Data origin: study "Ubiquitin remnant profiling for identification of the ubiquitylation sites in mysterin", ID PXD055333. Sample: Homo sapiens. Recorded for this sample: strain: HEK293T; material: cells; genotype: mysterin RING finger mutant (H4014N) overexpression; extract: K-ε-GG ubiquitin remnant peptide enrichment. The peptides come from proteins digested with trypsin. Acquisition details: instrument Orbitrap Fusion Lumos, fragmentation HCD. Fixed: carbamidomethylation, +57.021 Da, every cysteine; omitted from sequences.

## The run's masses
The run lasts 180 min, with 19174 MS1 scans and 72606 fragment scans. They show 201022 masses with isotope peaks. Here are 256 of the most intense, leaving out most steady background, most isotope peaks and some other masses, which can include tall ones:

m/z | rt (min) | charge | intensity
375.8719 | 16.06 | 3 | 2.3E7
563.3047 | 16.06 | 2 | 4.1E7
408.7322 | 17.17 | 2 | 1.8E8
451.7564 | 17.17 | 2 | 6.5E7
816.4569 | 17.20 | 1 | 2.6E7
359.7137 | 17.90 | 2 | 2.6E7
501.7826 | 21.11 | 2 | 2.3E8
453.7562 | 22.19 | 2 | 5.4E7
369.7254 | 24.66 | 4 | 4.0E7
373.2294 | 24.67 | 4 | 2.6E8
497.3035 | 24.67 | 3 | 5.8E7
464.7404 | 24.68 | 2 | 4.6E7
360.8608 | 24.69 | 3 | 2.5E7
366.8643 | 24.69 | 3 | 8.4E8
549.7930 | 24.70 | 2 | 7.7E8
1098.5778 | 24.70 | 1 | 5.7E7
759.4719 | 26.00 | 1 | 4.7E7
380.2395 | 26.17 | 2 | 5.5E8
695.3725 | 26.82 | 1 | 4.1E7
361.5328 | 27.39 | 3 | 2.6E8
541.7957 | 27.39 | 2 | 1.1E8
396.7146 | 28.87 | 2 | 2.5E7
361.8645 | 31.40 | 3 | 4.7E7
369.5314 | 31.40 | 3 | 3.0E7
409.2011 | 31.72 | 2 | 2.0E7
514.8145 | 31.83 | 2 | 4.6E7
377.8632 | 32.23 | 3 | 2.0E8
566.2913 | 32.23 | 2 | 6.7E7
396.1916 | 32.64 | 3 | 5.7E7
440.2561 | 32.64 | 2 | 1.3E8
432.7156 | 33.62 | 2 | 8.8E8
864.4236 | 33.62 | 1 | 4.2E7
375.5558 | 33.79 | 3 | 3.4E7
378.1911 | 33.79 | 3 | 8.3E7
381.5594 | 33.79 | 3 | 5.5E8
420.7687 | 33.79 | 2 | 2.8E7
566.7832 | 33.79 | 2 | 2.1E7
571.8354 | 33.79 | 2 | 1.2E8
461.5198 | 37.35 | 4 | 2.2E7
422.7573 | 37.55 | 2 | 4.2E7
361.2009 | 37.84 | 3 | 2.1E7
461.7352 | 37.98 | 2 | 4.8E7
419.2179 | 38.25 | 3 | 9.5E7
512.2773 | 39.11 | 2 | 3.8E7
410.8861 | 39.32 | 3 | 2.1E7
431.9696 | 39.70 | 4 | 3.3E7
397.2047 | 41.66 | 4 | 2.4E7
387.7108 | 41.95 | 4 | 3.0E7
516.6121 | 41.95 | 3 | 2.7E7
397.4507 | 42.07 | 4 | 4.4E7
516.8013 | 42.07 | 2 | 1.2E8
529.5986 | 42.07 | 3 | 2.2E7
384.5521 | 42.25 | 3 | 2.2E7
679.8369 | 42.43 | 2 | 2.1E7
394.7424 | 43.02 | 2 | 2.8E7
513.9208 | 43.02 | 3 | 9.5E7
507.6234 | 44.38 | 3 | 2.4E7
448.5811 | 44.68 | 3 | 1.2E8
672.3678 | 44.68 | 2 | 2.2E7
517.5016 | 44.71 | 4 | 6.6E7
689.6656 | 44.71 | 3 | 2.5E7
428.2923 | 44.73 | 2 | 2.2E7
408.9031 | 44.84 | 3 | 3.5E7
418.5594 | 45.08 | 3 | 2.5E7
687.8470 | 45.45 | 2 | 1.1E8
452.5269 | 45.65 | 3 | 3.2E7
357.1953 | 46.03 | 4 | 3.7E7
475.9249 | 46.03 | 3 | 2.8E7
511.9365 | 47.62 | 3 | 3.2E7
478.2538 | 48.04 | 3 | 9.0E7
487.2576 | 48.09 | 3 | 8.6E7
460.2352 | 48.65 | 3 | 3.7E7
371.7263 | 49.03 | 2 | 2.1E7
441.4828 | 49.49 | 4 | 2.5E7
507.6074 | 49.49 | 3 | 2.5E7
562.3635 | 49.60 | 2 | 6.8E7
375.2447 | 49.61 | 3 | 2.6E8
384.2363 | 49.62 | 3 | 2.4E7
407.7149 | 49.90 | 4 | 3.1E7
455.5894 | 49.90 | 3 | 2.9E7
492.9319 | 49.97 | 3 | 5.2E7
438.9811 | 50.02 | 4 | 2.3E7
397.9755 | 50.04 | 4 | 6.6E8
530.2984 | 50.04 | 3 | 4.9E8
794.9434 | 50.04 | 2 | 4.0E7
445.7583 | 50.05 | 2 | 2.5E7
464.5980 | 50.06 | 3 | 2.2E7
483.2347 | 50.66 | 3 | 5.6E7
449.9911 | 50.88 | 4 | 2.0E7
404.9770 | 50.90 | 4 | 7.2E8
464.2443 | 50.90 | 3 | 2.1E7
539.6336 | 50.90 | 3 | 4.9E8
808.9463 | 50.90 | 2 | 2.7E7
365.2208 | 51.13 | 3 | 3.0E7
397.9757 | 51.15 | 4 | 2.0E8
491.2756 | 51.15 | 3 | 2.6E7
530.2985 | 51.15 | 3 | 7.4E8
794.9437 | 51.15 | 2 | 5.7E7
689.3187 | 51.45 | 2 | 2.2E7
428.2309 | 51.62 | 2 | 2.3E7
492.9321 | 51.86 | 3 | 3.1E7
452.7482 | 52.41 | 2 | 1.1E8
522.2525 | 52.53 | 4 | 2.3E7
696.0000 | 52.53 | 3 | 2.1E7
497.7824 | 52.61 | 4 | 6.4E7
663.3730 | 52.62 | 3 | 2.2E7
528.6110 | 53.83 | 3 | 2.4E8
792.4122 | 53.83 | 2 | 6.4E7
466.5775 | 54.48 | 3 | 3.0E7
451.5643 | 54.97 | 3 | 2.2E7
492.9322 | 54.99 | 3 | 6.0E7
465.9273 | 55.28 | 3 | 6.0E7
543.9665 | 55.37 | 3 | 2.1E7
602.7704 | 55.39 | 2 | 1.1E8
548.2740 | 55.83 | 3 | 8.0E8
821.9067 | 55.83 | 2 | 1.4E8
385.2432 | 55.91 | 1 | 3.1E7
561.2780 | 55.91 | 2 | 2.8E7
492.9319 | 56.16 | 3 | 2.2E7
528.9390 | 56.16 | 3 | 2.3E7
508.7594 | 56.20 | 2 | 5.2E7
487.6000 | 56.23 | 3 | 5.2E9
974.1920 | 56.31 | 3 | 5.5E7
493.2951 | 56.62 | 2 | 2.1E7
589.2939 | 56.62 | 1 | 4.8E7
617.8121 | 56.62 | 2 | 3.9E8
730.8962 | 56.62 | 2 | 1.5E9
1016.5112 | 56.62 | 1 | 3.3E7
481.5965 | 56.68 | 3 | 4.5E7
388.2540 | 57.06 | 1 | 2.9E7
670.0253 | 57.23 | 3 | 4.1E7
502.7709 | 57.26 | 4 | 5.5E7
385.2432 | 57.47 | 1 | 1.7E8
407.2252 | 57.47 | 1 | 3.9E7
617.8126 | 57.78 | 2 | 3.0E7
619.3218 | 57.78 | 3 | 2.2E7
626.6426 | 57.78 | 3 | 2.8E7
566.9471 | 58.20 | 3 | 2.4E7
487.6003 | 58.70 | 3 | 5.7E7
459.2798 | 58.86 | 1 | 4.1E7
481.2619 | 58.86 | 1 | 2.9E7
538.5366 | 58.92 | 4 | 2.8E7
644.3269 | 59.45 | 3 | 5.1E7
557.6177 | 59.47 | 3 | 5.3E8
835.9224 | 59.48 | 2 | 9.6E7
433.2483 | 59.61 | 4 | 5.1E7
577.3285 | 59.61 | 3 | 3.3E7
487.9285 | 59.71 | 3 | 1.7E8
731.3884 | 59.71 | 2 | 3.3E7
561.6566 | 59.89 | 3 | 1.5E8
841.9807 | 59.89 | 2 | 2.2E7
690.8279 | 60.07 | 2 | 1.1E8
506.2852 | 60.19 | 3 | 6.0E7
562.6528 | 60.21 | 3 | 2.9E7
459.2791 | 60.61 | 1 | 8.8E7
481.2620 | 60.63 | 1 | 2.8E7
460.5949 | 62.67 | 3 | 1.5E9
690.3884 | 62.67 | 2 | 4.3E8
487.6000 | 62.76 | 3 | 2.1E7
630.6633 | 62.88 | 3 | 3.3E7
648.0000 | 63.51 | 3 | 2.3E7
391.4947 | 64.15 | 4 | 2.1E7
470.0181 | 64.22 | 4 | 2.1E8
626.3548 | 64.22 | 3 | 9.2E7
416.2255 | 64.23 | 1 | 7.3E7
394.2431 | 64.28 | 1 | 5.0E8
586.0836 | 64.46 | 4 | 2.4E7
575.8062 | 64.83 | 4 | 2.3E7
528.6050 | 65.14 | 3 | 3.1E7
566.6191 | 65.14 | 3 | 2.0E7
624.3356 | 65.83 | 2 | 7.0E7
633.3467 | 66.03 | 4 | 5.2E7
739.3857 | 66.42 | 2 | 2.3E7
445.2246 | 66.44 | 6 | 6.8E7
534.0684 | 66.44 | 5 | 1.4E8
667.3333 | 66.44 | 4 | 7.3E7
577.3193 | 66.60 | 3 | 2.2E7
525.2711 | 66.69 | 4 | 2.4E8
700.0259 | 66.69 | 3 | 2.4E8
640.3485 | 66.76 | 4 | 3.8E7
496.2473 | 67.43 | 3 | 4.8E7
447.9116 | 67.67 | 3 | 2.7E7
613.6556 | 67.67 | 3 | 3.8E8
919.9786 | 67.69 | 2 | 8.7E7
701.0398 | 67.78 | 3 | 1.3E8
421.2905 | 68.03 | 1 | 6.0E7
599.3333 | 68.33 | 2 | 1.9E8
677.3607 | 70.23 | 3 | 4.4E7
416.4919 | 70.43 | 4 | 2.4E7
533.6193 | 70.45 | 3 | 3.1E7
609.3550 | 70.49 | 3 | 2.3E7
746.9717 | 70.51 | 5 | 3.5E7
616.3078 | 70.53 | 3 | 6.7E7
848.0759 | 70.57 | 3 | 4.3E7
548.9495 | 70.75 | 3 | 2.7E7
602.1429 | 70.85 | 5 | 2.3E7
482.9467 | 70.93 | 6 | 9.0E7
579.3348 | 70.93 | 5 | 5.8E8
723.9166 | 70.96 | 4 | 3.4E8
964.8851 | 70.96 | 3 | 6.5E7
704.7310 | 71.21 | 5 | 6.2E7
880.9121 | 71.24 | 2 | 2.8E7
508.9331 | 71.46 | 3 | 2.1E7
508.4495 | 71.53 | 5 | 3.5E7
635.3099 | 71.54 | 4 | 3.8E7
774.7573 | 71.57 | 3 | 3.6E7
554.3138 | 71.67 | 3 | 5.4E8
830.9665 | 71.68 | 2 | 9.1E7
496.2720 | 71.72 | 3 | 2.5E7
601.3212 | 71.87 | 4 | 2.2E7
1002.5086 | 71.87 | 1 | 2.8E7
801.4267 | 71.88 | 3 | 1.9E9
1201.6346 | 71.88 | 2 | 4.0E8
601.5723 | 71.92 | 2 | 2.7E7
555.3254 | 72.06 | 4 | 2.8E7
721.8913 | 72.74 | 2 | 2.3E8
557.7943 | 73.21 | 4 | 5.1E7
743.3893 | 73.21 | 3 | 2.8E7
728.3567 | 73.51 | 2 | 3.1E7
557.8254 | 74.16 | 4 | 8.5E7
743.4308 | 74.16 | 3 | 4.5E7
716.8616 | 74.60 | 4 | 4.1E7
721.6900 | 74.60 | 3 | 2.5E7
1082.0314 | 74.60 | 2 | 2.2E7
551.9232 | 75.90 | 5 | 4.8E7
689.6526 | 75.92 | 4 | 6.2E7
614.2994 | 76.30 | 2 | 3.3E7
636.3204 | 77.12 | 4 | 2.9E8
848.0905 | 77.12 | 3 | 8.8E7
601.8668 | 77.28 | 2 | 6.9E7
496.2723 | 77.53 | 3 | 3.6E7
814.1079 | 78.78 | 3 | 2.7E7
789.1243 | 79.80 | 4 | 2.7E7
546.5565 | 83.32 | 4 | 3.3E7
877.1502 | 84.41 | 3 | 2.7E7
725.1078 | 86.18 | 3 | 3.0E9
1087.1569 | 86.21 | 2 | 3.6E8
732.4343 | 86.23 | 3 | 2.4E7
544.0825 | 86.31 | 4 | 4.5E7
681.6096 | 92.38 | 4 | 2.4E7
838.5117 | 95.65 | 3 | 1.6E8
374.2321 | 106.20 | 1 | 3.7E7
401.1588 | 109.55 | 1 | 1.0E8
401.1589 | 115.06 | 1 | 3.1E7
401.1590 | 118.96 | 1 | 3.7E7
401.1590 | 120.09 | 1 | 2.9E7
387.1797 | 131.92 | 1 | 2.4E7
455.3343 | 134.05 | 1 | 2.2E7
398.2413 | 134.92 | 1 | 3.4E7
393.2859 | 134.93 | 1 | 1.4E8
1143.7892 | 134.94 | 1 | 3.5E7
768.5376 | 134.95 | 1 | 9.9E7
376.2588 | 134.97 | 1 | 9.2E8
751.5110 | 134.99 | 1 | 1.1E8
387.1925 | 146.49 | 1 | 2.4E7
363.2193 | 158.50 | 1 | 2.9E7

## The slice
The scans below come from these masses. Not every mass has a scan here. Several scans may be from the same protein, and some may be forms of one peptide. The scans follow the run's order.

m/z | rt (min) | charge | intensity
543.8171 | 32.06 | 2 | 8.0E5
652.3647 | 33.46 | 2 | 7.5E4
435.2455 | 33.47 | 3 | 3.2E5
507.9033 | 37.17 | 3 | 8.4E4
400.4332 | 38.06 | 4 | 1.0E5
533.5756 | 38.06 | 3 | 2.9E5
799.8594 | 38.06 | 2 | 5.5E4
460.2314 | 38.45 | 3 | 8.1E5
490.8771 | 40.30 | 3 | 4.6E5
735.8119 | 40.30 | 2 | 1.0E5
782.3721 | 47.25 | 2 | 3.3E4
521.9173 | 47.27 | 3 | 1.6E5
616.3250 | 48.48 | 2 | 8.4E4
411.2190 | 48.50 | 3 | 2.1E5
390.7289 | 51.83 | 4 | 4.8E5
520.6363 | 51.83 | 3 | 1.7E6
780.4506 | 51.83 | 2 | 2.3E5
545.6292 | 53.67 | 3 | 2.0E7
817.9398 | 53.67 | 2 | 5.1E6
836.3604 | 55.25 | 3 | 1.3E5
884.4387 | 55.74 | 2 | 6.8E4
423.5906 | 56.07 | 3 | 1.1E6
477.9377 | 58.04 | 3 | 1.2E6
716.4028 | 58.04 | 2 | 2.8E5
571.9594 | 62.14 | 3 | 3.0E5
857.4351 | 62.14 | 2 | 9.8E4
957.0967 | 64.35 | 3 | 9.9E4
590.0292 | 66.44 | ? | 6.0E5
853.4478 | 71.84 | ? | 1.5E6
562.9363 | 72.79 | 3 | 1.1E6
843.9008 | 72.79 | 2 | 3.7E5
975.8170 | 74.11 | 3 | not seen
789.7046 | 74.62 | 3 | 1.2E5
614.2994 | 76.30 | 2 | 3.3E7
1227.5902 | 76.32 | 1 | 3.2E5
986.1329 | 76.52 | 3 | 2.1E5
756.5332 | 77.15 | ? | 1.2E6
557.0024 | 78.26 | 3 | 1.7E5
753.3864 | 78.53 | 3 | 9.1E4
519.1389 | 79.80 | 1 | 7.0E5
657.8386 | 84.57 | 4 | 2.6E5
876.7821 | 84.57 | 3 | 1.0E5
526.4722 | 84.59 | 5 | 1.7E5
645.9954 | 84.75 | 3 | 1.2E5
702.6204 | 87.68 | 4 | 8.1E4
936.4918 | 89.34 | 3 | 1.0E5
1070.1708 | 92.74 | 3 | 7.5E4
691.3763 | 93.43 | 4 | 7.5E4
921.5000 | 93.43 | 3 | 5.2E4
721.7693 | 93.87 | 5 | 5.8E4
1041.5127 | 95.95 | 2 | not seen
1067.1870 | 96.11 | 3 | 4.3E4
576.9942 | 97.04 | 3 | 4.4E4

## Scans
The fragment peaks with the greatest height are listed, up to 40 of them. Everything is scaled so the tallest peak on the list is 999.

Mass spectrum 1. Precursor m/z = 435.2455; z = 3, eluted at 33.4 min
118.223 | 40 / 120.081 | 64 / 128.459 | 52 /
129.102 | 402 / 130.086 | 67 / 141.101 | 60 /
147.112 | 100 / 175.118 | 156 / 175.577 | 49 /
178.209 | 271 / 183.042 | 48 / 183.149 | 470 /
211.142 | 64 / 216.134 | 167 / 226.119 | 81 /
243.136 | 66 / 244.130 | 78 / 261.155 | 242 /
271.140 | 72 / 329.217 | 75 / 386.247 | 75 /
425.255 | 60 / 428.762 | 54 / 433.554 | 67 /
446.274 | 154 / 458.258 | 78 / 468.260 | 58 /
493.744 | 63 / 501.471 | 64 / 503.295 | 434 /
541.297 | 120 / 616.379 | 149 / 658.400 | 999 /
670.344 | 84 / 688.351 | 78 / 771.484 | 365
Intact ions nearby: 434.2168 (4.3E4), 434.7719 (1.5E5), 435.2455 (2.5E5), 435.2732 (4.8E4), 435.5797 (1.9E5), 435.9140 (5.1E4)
Fragment annotation: y1-H2O+ (129.102), y1-NH3+ (130.086), y1+ (147.112), b2+ (216.134), y2-NH3+ (244.130), y2+ (261.155), b3+ (329.217), b4+ (458.258), y3+ (503.295), b5-H2O+ (541.297), y4+ (616.379), b6-H2O+ (670.344), b6+ (688.351)
Candidate peptides:
* SKIETEIK(+114.04)NK, probability 0.99

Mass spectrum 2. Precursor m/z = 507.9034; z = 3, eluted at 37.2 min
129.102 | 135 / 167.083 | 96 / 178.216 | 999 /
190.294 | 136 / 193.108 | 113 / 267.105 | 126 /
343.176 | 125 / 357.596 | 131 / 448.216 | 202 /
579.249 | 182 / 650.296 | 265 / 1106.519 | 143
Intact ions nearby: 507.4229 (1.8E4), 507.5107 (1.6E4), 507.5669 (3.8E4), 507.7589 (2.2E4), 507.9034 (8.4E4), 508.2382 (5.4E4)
Fragment annotation: y4+ (448.216), y5+ (579.249), y6+ (650.296)
Candidate peptides:
* ATEQEK(+114.04)AAMDSAR, probability 0.90

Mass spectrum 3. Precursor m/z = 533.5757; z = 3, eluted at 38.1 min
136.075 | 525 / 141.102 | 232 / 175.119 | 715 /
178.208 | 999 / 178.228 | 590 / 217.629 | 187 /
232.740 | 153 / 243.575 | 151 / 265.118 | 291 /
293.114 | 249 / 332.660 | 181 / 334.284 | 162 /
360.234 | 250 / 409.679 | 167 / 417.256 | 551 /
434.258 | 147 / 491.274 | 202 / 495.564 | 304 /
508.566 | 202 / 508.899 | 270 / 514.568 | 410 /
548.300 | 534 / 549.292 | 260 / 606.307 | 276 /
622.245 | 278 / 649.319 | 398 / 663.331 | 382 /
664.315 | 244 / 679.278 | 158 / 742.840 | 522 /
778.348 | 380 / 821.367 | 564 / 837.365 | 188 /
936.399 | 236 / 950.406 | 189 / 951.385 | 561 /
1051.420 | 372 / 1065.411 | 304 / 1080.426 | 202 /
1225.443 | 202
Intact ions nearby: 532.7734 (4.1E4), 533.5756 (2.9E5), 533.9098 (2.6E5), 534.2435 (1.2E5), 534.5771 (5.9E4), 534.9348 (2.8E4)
Fragment annotation: imm. Y (136.075), y1+ (175.119), int(YE-CO) (265.118), int(YE) (293.114), y2+ (417.256), y3+ (548.300), b5+ (649.319), y4+ (663.331), y10++ (679.278), y5+ (778.348), b7+ (821.367), b8+ (936.399), y7+ (950.406), b9+ (1051.420), y8+ (1065.411)
Candidate peptides:
* KIYEDGDDDMK(+114.04)R, probability 0.99

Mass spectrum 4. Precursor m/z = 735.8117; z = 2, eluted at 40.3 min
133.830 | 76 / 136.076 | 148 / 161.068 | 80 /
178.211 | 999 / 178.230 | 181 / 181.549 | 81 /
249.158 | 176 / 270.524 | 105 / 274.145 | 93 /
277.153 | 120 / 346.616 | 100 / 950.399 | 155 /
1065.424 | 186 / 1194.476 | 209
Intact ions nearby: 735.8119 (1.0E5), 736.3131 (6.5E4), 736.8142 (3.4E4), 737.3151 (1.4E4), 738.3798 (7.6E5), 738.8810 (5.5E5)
Fragment annotation: imm. Y (136.076), a2+ (249.158), b2+ (277.153), y7+ (950.399), y8+ (1065.424), y9+ (1194.476)
Candidate peptides:
* IYEDGDDDMK(+114.04)R, probability 0.90

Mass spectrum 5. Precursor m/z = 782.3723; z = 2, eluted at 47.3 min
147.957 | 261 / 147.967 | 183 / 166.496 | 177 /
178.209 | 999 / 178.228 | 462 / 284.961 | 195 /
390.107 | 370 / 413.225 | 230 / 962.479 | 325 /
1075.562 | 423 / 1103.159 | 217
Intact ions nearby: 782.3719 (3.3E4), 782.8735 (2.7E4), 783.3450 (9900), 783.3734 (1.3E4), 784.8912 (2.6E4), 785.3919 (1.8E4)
Fragment annotation: b3+ (390.107), y7+ (962.479), y8+ (1075.562)
Candidate peptides:
* CNDVINAK(+114.04)SICR, probability 0.90

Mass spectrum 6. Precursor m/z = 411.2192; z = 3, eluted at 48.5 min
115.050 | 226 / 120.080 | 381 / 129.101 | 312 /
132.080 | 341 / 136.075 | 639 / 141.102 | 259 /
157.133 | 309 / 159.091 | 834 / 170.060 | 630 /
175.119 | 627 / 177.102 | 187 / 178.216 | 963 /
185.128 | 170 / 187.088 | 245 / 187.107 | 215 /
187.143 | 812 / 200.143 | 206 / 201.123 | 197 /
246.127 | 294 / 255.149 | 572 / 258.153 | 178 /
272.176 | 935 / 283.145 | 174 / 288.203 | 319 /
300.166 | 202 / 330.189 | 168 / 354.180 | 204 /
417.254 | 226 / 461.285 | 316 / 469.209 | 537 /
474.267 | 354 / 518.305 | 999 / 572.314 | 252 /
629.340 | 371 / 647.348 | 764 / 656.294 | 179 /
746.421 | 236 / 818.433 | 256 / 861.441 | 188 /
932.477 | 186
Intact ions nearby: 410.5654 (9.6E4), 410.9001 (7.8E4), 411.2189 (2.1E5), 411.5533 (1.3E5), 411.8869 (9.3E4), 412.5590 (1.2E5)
Fragment annotation: imm. W (159.091), y1+ (175.119), a2+ (272.176), b2+ (300.166), y2+ (417.254), y3+ (518.305), y4-H2O+ (629.340), y4+ (647.348), y5+ (746.421), y6+ (861.441), y7+ (932.477)
Candidate peptides:
* WIADVETK(+114.04)R, probability 0.99

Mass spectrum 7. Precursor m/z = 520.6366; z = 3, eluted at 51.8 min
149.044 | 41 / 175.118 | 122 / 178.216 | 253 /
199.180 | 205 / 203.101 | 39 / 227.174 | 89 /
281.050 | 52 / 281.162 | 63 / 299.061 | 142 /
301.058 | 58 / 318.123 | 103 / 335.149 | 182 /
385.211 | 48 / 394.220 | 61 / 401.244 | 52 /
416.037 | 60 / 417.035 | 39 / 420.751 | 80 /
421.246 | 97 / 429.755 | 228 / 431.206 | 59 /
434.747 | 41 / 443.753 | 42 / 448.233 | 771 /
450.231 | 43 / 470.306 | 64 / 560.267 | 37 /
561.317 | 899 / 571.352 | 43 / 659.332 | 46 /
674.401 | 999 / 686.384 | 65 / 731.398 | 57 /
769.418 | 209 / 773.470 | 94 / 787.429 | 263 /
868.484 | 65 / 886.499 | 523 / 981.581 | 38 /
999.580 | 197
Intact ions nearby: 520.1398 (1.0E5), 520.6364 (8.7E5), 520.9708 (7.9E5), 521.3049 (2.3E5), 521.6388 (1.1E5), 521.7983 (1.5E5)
Fragment annotation: y1+ (175.118), int(LI-CO) (199.180), int(LI) (227.174), y4++ (281.162), y2-NH3+ (318.123), y2+ (335.149), b6-H2O++ (385.211), b6++ (394.220), y3-NH3+ (431.206), b7-H2O++ (434.747), b7++ (443.753), y3+ (448.233), b3+ (470.306), int(K(+114.04)TDT) (560.267), y4+ (561.317), b4+ (571.352), y5+ (674.401), b5+ (686.384), b6-H2O+ (769.418), y6+ (773.470), b6+ (787.429), b7-H2O+ (868.484), b7+ (886.499), b8+ (999.580)
Candidate peptides:
* KVK(+114.04)TDTVLILCR, probability 0.85
* K(+114.04)VKTDTVLILCR, probability 0.15

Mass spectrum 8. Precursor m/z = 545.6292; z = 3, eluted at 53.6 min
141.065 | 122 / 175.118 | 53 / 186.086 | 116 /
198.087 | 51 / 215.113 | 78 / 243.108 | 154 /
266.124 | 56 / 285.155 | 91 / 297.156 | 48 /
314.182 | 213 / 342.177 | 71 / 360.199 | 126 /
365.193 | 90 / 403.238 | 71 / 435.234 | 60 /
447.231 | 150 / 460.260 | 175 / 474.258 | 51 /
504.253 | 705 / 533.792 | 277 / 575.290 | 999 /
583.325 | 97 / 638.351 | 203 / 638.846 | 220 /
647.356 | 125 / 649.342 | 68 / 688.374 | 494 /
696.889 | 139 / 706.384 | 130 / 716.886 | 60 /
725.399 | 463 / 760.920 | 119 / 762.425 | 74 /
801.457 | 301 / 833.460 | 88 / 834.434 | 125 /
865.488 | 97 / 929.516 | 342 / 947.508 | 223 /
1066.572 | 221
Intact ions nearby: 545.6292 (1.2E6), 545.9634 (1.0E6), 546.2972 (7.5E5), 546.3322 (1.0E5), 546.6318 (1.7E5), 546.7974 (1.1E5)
Fragment annotation: y1+ (175.118), b3+ (186.086), y5-H2O++ (215.113), b4+ (243.108), int(HQ) (266.124), int(GVQ) (285.155), a5+ (314.182), b5+ (342.177), y4+ (360.199), int(QVH) (365.193), y5+ (447.231), b10++ (474.258), y6+ (504.253), y11++ (533.792), y7+ (575.290), y12++ (583.325), y13-NH3++ (638.846), y13++ (647.356), y8+ (688.374), y14++ (696.889), y15-NH3++ (716.886), y15++ (725.399), y16++ (760.920), y9+ (801.457), y10+ (929.516), b10+ (947.508), y11+ (1066.572)
Candidate peptides:
* GGAGVQVHQLLAGSGGAR, probability 0.99

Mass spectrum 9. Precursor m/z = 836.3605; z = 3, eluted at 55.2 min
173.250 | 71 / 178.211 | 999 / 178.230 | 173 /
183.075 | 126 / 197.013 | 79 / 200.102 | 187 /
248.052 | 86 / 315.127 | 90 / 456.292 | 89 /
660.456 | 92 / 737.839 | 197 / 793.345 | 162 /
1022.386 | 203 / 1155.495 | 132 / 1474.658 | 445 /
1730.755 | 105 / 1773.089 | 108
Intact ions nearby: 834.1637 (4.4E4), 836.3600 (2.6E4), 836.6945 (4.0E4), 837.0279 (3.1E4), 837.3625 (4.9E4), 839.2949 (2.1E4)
Fragment annotation: b2-NH3+ (183.075), b2+ (200.102), b3+ (315.127), y13++ (737.839), y14-NH3++ (793.345), y10+ (1022.386), y13+ (1474.658)
Candidate peptides:
* AQDGAAMEMQPLK(+114.04)SEEGGDGDEK, probability 0.60

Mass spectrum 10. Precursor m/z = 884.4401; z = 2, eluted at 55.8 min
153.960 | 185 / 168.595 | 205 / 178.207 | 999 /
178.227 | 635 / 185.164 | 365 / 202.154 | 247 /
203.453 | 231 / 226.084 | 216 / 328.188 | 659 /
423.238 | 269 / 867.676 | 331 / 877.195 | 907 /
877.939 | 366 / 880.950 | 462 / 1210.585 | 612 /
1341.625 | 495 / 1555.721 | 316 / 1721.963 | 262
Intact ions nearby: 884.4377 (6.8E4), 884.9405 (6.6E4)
Fragment annotation: a2+ (185.164), b3+ (328.188), y3+ (423.238), y9+ (1210.585), y10+ (1341.625), y12+ (1555.721)
Candidate peptides:
* IVDVMDSSQQK(+114.04)TFR, probability 0.90

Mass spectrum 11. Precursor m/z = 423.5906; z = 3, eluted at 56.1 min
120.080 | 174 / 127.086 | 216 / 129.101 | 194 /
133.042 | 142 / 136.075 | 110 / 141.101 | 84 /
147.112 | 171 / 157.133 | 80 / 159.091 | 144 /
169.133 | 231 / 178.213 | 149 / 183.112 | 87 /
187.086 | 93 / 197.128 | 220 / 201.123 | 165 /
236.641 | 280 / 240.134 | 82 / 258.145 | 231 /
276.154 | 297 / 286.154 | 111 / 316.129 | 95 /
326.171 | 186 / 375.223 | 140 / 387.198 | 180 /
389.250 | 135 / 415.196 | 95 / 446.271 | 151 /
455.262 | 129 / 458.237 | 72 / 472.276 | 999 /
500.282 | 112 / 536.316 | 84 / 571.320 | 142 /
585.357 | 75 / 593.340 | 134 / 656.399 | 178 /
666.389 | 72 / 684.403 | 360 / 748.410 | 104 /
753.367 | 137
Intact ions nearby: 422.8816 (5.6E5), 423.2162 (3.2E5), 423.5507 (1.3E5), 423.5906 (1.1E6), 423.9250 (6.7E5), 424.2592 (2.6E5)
Fragment annotation: y1-H2O+ (129.101), y1+ (147.112), int(PV-CO) (169.133), int(PV) (197.128), y4++ (236.641), y2-H2O+ (258.145), y2+ (276.154), int(PVE) (326.171), y3+ (375.223), b3+ (387.198), y4+ (472.276), b4+ (500.282), y5+ (585.357), y6+ (656.399), b6-H2O+ (666.389), b6+ (684.403)
Candidate peptides:
* SGK(+114.04)LLAIPVEK, probability 0.99

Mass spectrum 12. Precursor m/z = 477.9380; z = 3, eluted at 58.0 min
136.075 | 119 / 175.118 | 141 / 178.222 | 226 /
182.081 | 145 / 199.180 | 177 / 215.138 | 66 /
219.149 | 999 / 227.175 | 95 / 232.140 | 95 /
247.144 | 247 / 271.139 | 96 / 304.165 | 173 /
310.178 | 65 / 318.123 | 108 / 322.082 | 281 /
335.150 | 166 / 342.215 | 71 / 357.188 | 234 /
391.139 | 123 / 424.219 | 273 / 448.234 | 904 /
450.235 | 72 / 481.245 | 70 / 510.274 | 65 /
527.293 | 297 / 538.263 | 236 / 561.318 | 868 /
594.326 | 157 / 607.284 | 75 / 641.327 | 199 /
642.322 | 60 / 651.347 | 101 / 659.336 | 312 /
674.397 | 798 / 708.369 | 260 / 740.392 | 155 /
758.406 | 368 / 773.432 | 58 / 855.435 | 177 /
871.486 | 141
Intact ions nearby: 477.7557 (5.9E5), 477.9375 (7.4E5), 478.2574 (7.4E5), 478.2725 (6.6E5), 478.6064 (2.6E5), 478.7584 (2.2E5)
Relative to scan 7, this peptide measures about 128.10 Da lighter. Recurring here: scan 7's y1+, y2+, y3+, y4+ and y5+. Shifted by that mass: that scan's b3+ to 342.215 (b2+ here), b6+ to 659.336 (b5+ here), b7+ to 758.406 (b6+ here), b8+ to 871.486 (b7+ here).
Fragment annotation: y1+ (175.118), int(LI-CO) (199.180), int(LI) (227.175), b4-NH3++ (271.139), y2-NH3+ (318.123), y2+ (335.150), b2+ (342.215), y3+ (448.234), y4+ (561.318), b5-H2O+ (641.327), b5+ (659.336), y5+ (674.397), b6-H2O+ (740.392), b6+ (758.406), b7+ (871.486)
Candidate peptides:
* VK(+114.04)TDTVLILCR, probability 0.99

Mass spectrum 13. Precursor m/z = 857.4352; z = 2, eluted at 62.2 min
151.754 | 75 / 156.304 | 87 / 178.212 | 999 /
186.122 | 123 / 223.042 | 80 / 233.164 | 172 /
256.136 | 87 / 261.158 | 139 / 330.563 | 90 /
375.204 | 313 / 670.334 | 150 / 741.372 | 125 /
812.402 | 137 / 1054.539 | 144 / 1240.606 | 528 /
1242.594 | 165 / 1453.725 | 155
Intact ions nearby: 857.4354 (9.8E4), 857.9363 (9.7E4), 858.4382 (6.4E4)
Fragment annotation: a2+ (233.164), b2+ (261.158), b3+ (375.204), y11++ (670.334), y6+ (741.372), y7+ (812.402), y8+ (1054.539), y10+ (1240.606), y12+ (1453.725)
Candidate peptides:
* FINVGEK(+114.04)AYSCALK, probability 0.90

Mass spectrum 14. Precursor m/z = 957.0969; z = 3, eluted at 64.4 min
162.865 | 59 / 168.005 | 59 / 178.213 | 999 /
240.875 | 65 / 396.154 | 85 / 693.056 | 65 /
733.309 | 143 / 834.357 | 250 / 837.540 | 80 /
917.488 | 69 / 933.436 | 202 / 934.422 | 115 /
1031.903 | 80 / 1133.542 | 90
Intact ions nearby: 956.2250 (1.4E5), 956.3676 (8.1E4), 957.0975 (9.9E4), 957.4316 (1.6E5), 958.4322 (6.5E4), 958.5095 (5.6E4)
Fragment annotation: b3-H2O+ (396.154), y7+ (733.309), y8+ (834.357), y9+ (933.436), y11+ (1133.542)
Candidate peptides:
* YSYISYSNNK(+114.04)DGETSLVTGEADEGR, probability 0.60

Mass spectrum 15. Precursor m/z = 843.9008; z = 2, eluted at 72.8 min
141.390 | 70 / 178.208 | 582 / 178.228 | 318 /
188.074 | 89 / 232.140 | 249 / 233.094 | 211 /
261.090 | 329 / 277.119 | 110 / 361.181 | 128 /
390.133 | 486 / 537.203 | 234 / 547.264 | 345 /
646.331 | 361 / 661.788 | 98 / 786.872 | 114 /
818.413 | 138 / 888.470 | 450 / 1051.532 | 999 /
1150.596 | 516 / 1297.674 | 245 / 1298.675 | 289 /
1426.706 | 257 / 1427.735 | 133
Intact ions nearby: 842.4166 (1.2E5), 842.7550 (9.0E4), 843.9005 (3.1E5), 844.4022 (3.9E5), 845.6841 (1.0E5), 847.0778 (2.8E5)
Fragment annotation: y2+ (232.140), a2+ (233.094), b2+ (261.090), int(EF) (277.119), y3+ (361.181), b3+ (390.133), b4+ (537.203), y4+ (547.264), y5+ (646.331), y6+ (888.470), y7+ (1051.532), y8+ (1150.596), y9+ (1297.674), y9+ 13C (1298.675), y10+ (1426.706)
Candidate peptides:
* MEEFVYK(+114.04)VWEGR, probability 0.99

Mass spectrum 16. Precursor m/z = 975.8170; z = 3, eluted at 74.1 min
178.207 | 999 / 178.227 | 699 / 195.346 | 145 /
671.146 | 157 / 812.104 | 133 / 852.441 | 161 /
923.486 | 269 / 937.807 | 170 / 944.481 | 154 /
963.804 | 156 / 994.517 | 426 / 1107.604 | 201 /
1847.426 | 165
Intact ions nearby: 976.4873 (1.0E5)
Fragment annotation: y8+ (852.441), y9+ (923.486), y10+ (994.517), y11+ (1107.604)
Candidate peptides:
* FTTNANHVVFN(+0.98)GDGTK(+114.04)IAAGSSDFLVK, probability 0.45
* FTTNAN(+0.98)HVVFNGDGTK(+114.04)IAAGSSDFLVK, probability 0.10
* FTTN(+0.98)ANHVVFNGDGTK(+114.04)IAAGSSDFLVK, probability 0.05

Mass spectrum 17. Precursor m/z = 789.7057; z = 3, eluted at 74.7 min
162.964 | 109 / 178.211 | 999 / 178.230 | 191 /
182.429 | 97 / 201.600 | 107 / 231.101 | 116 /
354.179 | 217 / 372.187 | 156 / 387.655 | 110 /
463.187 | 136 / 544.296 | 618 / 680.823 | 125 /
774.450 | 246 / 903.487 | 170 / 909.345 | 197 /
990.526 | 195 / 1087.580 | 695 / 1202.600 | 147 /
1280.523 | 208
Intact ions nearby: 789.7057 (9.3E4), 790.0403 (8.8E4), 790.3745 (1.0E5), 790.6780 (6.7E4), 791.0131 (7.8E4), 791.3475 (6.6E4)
Fragment annotation: b2-H2O+ (354.179), b2+ (372.187), y10++ (544.296), y7+ (774.450), y8+ (903.487), y9+ (990.526), y10+ (1087.580), y11+ (1202.600), b10+ (1280.523)
Candidate peptides:
* EK(+114.04)PSYDTETDPSEGLMNVLK, probability 0.90

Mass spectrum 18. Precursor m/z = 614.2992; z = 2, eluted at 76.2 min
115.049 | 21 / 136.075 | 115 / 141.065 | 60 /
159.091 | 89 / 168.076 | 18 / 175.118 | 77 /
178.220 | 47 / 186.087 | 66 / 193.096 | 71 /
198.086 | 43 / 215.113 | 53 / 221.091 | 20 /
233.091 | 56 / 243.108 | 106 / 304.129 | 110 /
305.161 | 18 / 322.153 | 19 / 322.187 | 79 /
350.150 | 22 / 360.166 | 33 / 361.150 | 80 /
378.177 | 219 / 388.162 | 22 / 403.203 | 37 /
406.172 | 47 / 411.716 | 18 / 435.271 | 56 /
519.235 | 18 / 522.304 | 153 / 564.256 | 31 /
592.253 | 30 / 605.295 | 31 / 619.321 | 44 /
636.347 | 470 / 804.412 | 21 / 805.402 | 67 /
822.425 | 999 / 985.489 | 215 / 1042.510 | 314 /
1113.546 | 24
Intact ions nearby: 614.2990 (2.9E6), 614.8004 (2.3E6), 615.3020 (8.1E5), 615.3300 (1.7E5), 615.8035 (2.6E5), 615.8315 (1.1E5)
Fragment annotation: b2+ (115.049), imm. Y (136.075), imm. W (159.091), b3-H2O+ (168.076), y1+ (175.118), b3+ (186.087), int(GY-CO) (193.096), a4+ (215.113), int(GY) (221.091), b4+ (243.108), y2-NH3+ (305.161), int(YW-CO) (322.153), y2+ (322.187), int(YW) (350.150), a5+ (378.177), b5-H2O+ (388.162), y6-NH3++ (403.203), b5+ (406.172), y6++ (411.716), y3+ (435.271), y4+ (522.304), a6+ (564.256), b6+ (592.253), p-H2O++ (605.295), y5-NH3+ (619.321), y5+ (636.347), y6-H2O+ (804.412), y6-NH3+ (805.402), y6+ (822.425), y7+ (985.489), y8+ (1042.510), y9+ (1113.546)
Candidate peptides:
* GGAGYWNSLFR, probability 0.99

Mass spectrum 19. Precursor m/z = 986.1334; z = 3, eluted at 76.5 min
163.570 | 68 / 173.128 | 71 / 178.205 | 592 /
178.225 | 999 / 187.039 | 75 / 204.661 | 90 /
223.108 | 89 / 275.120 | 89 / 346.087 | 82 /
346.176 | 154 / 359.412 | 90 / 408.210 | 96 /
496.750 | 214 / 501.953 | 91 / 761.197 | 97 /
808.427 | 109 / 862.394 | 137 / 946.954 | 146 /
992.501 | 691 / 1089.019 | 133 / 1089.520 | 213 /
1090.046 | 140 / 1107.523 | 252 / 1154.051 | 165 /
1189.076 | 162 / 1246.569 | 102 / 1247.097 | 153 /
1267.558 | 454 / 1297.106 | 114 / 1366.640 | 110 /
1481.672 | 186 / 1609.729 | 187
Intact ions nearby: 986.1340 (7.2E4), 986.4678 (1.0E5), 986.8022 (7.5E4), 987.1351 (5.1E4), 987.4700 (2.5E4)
Fragment annotation: a2+ (173.128), b3-H2O+ (346.176), y4+ (408.210), y9++ (496.750), y7+ (808.427), y17++ (946.954), y9+ (992.501), y20++ (1089.019), y10-H2O+ (1089.520), y10+ (1107.523), y22++ (1189.076), y23++ (1246.569), y11+ (1267.558), y24++ (1297.106), y12+ (1366.640), y14+ (1609.729)
Candidate peptides:
* ISYTDAEGNLGLLENVCDPSGK(+114.04)TSSSK, probability 0.90

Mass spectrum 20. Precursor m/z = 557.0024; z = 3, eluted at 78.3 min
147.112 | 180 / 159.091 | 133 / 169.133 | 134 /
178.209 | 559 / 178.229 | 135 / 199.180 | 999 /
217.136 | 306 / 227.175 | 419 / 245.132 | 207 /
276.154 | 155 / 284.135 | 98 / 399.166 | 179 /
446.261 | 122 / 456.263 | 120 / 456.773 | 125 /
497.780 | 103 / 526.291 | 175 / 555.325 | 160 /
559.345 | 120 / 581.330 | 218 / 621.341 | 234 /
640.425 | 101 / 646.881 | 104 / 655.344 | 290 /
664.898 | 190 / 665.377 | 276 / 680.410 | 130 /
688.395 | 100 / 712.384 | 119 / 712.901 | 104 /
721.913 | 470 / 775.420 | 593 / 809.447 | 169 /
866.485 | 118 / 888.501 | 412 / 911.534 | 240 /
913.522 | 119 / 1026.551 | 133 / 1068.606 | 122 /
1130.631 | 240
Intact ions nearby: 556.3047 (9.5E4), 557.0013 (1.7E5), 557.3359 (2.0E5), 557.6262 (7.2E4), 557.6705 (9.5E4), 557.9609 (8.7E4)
Fragment annotation: y1+ (147.112), a2+ (199.180), b2+ (227.175), y2+ (276.154), y4+ (446.261), int(LAQK(+114.04)) (555.325), y5+ (559.345), y10-NH3++ (621.341), y11++ (665.377), y6+ (688.395), y12-H2O++ (712.901), y12++ (721.913), y7+ (775.420), y8+ (888.501), y9+ (1130.631)
Candidate peptides:
* LILAQK(+114.04)LSELAVEK, probability 0.99

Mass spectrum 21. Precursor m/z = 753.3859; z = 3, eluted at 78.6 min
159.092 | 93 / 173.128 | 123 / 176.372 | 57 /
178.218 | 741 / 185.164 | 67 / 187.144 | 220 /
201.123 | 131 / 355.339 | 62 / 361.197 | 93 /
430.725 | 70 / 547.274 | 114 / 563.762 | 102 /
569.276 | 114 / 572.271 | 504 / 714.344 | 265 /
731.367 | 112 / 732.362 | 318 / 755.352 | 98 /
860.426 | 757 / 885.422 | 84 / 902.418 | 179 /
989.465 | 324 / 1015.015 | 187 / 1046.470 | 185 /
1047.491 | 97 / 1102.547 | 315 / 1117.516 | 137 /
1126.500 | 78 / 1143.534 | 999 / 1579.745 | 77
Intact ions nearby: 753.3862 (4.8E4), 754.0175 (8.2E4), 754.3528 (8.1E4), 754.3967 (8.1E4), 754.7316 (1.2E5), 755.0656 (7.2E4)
Fragment annotation: y8++ (430.725), b6+ (714.344), y8+ (860.426), y9+ (989.465), y10+ (1102.547)
Candidate peptides:
* DRDDIVK(+114.04)TVIEPMASEGLR, probability 0.60

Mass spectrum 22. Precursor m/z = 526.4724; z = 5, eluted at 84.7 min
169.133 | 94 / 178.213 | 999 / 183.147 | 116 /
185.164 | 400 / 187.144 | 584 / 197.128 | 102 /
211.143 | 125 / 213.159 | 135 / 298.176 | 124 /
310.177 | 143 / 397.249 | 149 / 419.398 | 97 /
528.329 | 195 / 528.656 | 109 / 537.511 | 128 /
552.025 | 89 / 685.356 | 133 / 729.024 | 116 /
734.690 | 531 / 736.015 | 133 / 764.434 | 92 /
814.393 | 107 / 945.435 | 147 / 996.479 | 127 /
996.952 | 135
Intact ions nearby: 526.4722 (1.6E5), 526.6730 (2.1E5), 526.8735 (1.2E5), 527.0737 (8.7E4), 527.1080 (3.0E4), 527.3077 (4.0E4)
Fragment annotation: a2+ (185.164), b2+ (213.159), y2+ (310.177), y5+ (685.356), y17+++ (734.690), y6+ (814.393), y7+ (945.435)
Candidate peptides:
* VLTLPLQAHHAMEK(+114.04)MEEFVYK, probability 0.90

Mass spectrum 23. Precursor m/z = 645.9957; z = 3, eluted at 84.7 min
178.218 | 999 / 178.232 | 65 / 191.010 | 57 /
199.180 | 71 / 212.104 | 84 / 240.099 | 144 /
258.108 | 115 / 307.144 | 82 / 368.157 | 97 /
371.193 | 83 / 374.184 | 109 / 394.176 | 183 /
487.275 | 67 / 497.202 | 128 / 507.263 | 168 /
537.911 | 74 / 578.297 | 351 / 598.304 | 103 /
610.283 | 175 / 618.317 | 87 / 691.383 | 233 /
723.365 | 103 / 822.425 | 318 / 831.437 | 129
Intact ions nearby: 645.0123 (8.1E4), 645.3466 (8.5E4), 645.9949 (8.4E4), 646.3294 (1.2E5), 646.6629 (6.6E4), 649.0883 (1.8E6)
Fragment annotation: b2-H2O+ (240.099), b2+ (258.108), y2+ (307.144), b3-H2O+ (368.157), int(QEL) (371.193), int(MK(+114.04)) (374.184), y3+ (394.176), b4-H2O+ (497.202), y4+ (507.263), y5+ (578.297), y9++ (598.304), b5-H2O+ (610.283), y6+ (691.383), b6-H2O+ (723.365), y7+ (822.425)
Candidate peptides:
* EQQELLMK(+114.04)MLALSCK, probability 0.99

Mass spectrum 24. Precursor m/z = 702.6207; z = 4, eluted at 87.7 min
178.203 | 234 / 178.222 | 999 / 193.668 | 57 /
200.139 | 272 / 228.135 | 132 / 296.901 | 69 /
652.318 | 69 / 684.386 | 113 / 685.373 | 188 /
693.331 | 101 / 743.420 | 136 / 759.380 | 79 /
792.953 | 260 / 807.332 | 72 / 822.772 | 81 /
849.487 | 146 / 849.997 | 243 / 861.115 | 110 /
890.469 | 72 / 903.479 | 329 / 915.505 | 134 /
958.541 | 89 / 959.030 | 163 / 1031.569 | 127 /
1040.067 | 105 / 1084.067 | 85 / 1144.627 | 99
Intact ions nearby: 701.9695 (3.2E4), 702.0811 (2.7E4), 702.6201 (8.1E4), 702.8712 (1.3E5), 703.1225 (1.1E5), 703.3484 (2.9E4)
Fragment annotation: a2+ (200.139), b2+ (228.135), y7+ (693.331), y14++ (743.420), y15++ (792.953), y16++ (849.487), y9+ (903.479), y18++ (958.541), y10+ (1031.569), y19++ (1040.067)
Candidate peptides:
* NLN(+0.98)GK(+114.04)SYSMIVNNLLKPISVEGSSK, probability 0.85

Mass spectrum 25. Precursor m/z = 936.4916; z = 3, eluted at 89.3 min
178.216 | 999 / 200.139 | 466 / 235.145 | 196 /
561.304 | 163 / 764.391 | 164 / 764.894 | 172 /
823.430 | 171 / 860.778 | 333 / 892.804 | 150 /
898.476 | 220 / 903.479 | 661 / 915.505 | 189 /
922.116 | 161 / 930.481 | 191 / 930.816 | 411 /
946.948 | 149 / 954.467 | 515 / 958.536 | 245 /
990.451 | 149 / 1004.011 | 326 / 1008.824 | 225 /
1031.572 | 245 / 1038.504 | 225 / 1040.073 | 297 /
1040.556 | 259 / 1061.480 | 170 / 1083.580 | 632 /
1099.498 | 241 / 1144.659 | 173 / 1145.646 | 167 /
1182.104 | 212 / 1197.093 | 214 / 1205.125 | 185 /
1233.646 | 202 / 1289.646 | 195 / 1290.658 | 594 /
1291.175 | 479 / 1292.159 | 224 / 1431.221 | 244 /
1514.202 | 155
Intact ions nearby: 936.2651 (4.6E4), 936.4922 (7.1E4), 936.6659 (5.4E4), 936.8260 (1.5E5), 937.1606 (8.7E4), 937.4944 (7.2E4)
Same neutral mass as scan 24, in a different charge state, but 2 min later. The peaks in common include that scan's y9+, y10+, y18++ and y19++.
Fragment annotation: a2+ (200.139), y24+++ (898.476), y9+ (903.479), p-H2O+++ (930.481), p-NH3+++ (930.816), y18++ (958.536), y10+ (1031.572), y19++ (1040.073), y20++ (1083.580), y11+ (1144.659), y23++ (1290.658)
Candidate peptides:
* NLN(+0.98)GK(+114.04)SYSMIVNNLLKPISVEGSSK, probability 0.65
* NLNGK(+114.04)SYSMIVN(+0.98)NLLKPISVEGSSK, probability 0.10
* NLNGK(+114.04)SYSMIVNN(+0.98)LLKPISVEGSSK, probability 0.10

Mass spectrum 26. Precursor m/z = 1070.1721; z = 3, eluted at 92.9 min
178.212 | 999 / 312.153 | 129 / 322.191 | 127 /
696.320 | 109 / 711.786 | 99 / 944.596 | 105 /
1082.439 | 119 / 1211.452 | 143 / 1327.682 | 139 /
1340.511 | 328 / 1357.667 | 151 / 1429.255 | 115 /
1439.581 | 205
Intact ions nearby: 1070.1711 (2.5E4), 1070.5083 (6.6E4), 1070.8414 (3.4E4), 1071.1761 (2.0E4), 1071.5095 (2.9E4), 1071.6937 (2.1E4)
Fragment annotation: b3-H2O+ (312.153), y2+ (322.191), y11-NH3++ (711.786), y8+ (1082.439), y9+ (1211.452), y10+ (1340.511), y11+ (1439.581)
Candidate peptides:
* LSELAVEK(+114.04)AAELTATQVEEEEEEEDFR, probability 0.60

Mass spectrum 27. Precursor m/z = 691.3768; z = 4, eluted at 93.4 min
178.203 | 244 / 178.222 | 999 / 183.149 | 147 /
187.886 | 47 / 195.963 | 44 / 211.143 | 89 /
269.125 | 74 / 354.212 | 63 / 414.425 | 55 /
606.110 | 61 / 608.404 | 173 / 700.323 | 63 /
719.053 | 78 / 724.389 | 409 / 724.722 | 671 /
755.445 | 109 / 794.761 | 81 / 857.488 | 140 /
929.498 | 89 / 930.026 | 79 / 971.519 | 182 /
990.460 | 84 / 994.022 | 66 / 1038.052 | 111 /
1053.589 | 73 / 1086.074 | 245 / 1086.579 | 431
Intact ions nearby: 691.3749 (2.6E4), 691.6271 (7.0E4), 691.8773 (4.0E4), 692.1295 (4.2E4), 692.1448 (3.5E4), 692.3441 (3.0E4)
Fragment annotation: b3+ (269.125), y19+++ (724.389), y19+++ 13C (724.722), y12++ (755.445), y14++ (857.488), y16++ (929.498), b18-H2O++ (971.519), y17++ (994.022), y9+ (1053.589), y19++ (1086.074), y19++ 13C (1086.579)
Candidate peptides:
* NGPLPIPSEGSGFTK(+114.04)LHLVESLLSR, probability 0.90

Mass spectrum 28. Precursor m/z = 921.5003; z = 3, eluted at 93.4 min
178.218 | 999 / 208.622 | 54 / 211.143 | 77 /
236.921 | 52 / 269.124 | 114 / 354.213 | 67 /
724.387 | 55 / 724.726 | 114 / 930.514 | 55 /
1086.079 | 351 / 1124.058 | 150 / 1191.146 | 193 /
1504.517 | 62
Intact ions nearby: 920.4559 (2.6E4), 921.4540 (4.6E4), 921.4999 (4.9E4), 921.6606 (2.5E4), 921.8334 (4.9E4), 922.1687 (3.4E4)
Fragment annotation: b3+ (269.124), y19++ (1086.079), y21++ (1191.146)
Candidate peptides:
* NGPLPIPSEGSGFTK(+114.04)LHLVESLLSR, probability 0.60

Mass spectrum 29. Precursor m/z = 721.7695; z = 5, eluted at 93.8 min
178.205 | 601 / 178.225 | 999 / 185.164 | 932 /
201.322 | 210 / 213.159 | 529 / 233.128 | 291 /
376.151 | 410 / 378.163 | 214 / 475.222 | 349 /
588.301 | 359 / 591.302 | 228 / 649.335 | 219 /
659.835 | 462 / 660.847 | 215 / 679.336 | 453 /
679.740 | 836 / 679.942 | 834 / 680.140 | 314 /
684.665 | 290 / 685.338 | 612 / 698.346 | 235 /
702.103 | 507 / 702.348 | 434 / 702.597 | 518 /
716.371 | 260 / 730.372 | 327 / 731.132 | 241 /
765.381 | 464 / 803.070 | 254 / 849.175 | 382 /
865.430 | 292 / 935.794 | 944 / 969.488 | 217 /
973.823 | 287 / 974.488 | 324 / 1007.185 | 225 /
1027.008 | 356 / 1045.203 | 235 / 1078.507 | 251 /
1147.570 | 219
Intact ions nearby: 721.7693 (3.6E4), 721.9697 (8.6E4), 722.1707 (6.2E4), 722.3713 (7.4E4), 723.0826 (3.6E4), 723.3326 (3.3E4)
Fragment annotation: a2+ (185.164), b2+ (213.159), int(PYD) (376.151), int(YDV) (378.163), b5+ (588.301), y10++ (591.302), y11++ (659.835), y27^5 (679.336), y17+++ (684.665), y12++ (716.371), y18+++ (765.381), y19+++ (803.070), y22+++ (935.794), y18++ (1147.570)
Candidate peptides:
* VIPYDVLPDWLK(+114.04)DNDYLLHGHRPPMPSFR, probability 0.90

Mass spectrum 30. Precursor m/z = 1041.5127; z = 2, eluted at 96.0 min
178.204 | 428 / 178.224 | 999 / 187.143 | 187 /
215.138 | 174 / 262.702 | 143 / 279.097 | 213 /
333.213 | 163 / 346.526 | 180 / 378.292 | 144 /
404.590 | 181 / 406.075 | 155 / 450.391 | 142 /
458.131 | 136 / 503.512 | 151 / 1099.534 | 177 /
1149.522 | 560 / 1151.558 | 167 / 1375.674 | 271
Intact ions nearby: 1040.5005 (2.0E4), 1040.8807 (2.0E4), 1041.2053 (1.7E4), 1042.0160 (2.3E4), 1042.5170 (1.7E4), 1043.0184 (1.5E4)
Fragment annotation: b2+ (279.097), y3+ (333.213), y9+ (1099.534), y11+ (1375.674)
Candidate peptides:
* DYVSK(+114.04)YINYIFNDSVK, probability 0.90

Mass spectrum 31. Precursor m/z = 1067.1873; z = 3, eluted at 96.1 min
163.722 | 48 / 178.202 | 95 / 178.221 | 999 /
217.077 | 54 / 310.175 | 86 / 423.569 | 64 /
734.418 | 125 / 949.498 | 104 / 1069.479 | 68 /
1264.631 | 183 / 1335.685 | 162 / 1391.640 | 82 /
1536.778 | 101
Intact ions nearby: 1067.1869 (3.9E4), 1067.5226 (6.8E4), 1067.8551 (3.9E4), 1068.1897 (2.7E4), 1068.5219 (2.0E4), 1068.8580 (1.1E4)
Fragment annotation: y2+ (310.175), y6+ (734.418), y8+ (949.498), b19++ (1069.479), y11+ (1264.631), y12+ (1335.685), b12+ (1391.640)
Candidate peptides:
* TPDGQGLSTYK(+114.04)ELCSLASDLSQPDLVYK, probability 0.90

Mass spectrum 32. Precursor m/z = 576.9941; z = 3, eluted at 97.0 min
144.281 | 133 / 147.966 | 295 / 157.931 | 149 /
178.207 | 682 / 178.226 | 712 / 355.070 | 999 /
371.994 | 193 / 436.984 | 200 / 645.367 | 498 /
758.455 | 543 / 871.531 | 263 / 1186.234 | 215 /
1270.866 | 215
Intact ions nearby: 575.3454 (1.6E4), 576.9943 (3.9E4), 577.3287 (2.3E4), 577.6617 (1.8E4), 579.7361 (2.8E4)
Fragment annotation: y4+ (645.367), y5+ (758.455), y6+ (871.531)
Candidate peptides:
* TECALLGLLLDLK(+114.04)R, probability 0.60

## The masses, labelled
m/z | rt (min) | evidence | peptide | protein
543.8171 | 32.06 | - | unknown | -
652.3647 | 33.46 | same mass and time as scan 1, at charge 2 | SKIETEIK(+114.04)NK | CACYBP
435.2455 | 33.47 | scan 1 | SKIETEIK(+114.04)NK | CACYBP
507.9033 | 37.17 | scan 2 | ATEQEK(+114.04)AAMDSAR | ECPAS
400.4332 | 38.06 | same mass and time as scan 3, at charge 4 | KIYEDGDDDMK(+114.04)R | CACYBP
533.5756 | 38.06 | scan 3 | KIYEDGDDDMK(+114.04)R | CACYBP
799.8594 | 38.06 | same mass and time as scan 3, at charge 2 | KIYEDGDDDMK(+114.04)R | CACYBP
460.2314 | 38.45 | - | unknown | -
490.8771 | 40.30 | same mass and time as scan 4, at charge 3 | IYEDGDDDMK(+114.04)R | CACYBP
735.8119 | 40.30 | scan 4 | IYEDGDDDMK(+114.04)R | CACYBP
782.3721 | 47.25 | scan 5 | CNDVINAK(+114.04)SICR | WDHD1
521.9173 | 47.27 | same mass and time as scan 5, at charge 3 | CNDVINAK(+114.04)SICR | WDHD1
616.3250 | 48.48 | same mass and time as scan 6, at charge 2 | WIADVETK(+114.04)R | HERC5
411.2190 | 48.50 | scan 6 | WIADVETK(+114.04)R | HERC5
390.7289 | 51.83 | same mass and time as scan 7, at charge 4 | KVK(+114.04)TDTVLILCR (site uncertain) | CACYBP
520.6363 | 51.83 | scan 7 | KVK(+114.04)TDTVLILCR (site uncertain) | CACYBP
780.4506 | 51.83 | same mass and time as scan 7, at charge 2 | KVK(+114.04)TDTVLILCR (site uncertain) | CACYBP
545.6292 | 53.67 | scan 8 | GGAGVQVHQLLAGSGGAR | HERC5
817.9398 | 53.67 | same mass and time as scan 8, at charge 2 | GGAGVQVHQLLAGSGGAR | HERC5
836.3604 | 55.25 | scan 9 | AQDGAAMEMQPLK(+114.04)SEEGGDGDEK (uncertain) | ATP2B1, if the peptide is right
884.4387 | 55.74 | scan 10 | IVDVMDSSQQK(+114.04)TFR | WDHD1
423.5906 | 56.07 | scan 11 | SGK(+114.04)LLAIPVEK | WDHD1
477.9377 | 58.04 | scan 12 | VK(+114.04)TDTVLILCR | CACYBP
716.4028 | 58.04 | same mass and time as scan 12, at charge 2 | VK(+114.04)TDTVLILCR | CACYBP
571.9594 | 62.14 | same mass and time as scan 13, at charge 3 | FINVGEK(+114.04)AYSCALK | WDHD1
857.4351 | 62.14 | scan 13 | FINVGEK(+114.04)AYSCALK | WDHD1
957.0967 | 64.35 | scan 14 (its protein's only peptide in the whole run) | YSYISYSNNK(+114.04)DGETSLVTGEADEGR (uncertain) | DCAF5, if the peptide is right (rests on one peptide)
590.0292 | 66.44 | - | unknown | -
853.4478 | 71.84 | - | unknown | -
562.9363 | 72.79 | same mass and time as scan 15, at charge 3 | MEEFVYK(+114.04)VWEGR | ADIPOR1
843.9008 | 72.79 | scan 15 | MEEFVYK(+114.04)VWEGR | ADIPOR1
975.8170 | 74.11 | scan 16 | FTTNANHVVFN(+0.98)GDGTK(+114.04)IAAGSSDFLVK (only a guess) | WDHD1, if the peptide is right
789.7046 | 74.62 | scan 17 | EK(+114.04)PSYDTETDPSEGLMNVLK | CACYBP
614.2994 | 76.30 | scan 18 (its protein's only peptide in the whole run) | GGAGYWNSLFR | ITPR1 (rests on one peptide)
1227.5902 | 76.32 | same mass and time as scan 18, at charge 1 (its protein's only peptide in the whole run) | GGAGYWNSLFR | ITPR1 (rests on one peptide)
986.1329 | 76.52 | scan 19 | ISYTDAEGNLGLLENVCDPSGK(+114.04)TSSSK | WDHD1
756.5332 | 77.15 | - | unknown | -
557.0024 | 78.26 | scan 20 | LILAQK(+114.04)LSELAVEK | WDHD1
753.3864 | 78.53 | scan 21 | DRDDIVK(+114.04)TVIEPMASEGLR (uncertain) | ATP2B1, if the peptide is right
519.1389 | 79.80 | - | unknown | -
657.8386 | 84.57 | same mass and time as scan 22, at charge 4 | VLTLPLQAHHAMEK(+114.04)MEEFVYK | ADIPOR1
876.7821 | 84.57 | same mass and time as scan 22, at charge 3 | VLTLPLQAHHAMEK(+114.04)MEEFVYK | ADIPOR1
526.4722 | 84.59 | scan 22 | VLTLPLQAHHAMEK(+114.04)MEEFVYK | ADIPOR1
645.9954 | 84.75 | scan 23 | EQQELLMK(+114.04)MLALSCK | WDHD1
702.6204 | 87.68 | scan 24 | NLN(+0.98)GK(+114.04)SYSMIVNNLLKPISVEGSSK | CACYBP
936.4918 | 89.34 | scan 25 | NLN(+0.98)GK(+114.04)SYSMIVNNLLKPISVEGSSK (uncertain) | CACYBP
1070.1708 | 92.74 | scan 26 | LSELAVEK(+114.04)AAELTATQVEEEEEEEDFR (uncertain) | WDHD1, if the peptide is right
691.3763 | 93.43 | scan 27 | NGPLPIPSEGSGFTK(+114.04)LHLVESLLSR | ECPAS
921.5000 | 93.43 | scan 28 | NGPLPIPSEGSGFTK(+114.04)LHLVESLLSR (uncertain) | ECPAS, if the peptide is right
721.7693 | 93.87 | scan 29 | VIPYDVLPDWLK(+114.04)DNDYLLHGHRPPMPSFR | ADIPOR1
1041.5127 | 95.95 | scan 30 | DYVSK(+114.04)YINYIFNDSVK | HERC5
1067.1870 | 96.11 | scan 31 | TPDGQGLSTYK(+114.04)ELCSLASDLSQPDLVYK | ECPAS
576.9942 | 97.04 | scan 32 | TECALLGLLLDLK(+114.04)R (uncertain) | ATP2B1, if the peptide is right

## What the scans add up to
- Scans 1, 3, 4, 7, 12, 17, 24 and 25: 7 peptides of Calcyclin-binding protein (CACYBP, Q9HB71). These scans cover residues 34-43, 119-155 and 177-208 of its 228 residues.
- Scans 2, 27 and 31: 3 peptides of Proteasome adapter and scaffold protein ECM29 (ECPAS, Q5VYK3). These scans cover residues 823-847, 1057-1084 and 1319-1331 of its 1845 residues. Scan 28 may belong here too.
- Scans 5, 10, 11, 13, 19, 20 and 23: 7 peptides of WD repeat and HMG-box DNA-binding protein 1 (WDHD1, O75717). These scans cover residues 50-63, 120-133, 180-191, 198-208, 288-314, 760-774 and 806-819 of its 1129 residues. Scans 16 and 26 may belong here too.
- Scans 6, 8 and 30: 3 peptides of E3 ISG15--protein ligase HERC5 (HERC5, Q9UII4). These scans cover residues 69-86, 399-407 and 863-878 of its 1024 residues.
- Scans 15, 22 and 29: 3 peptides of Adiponectin receptor protein 1 (ADIPOR1, Q96A54). These scans cover residues 66-91 and 94-122 of its 375 residues.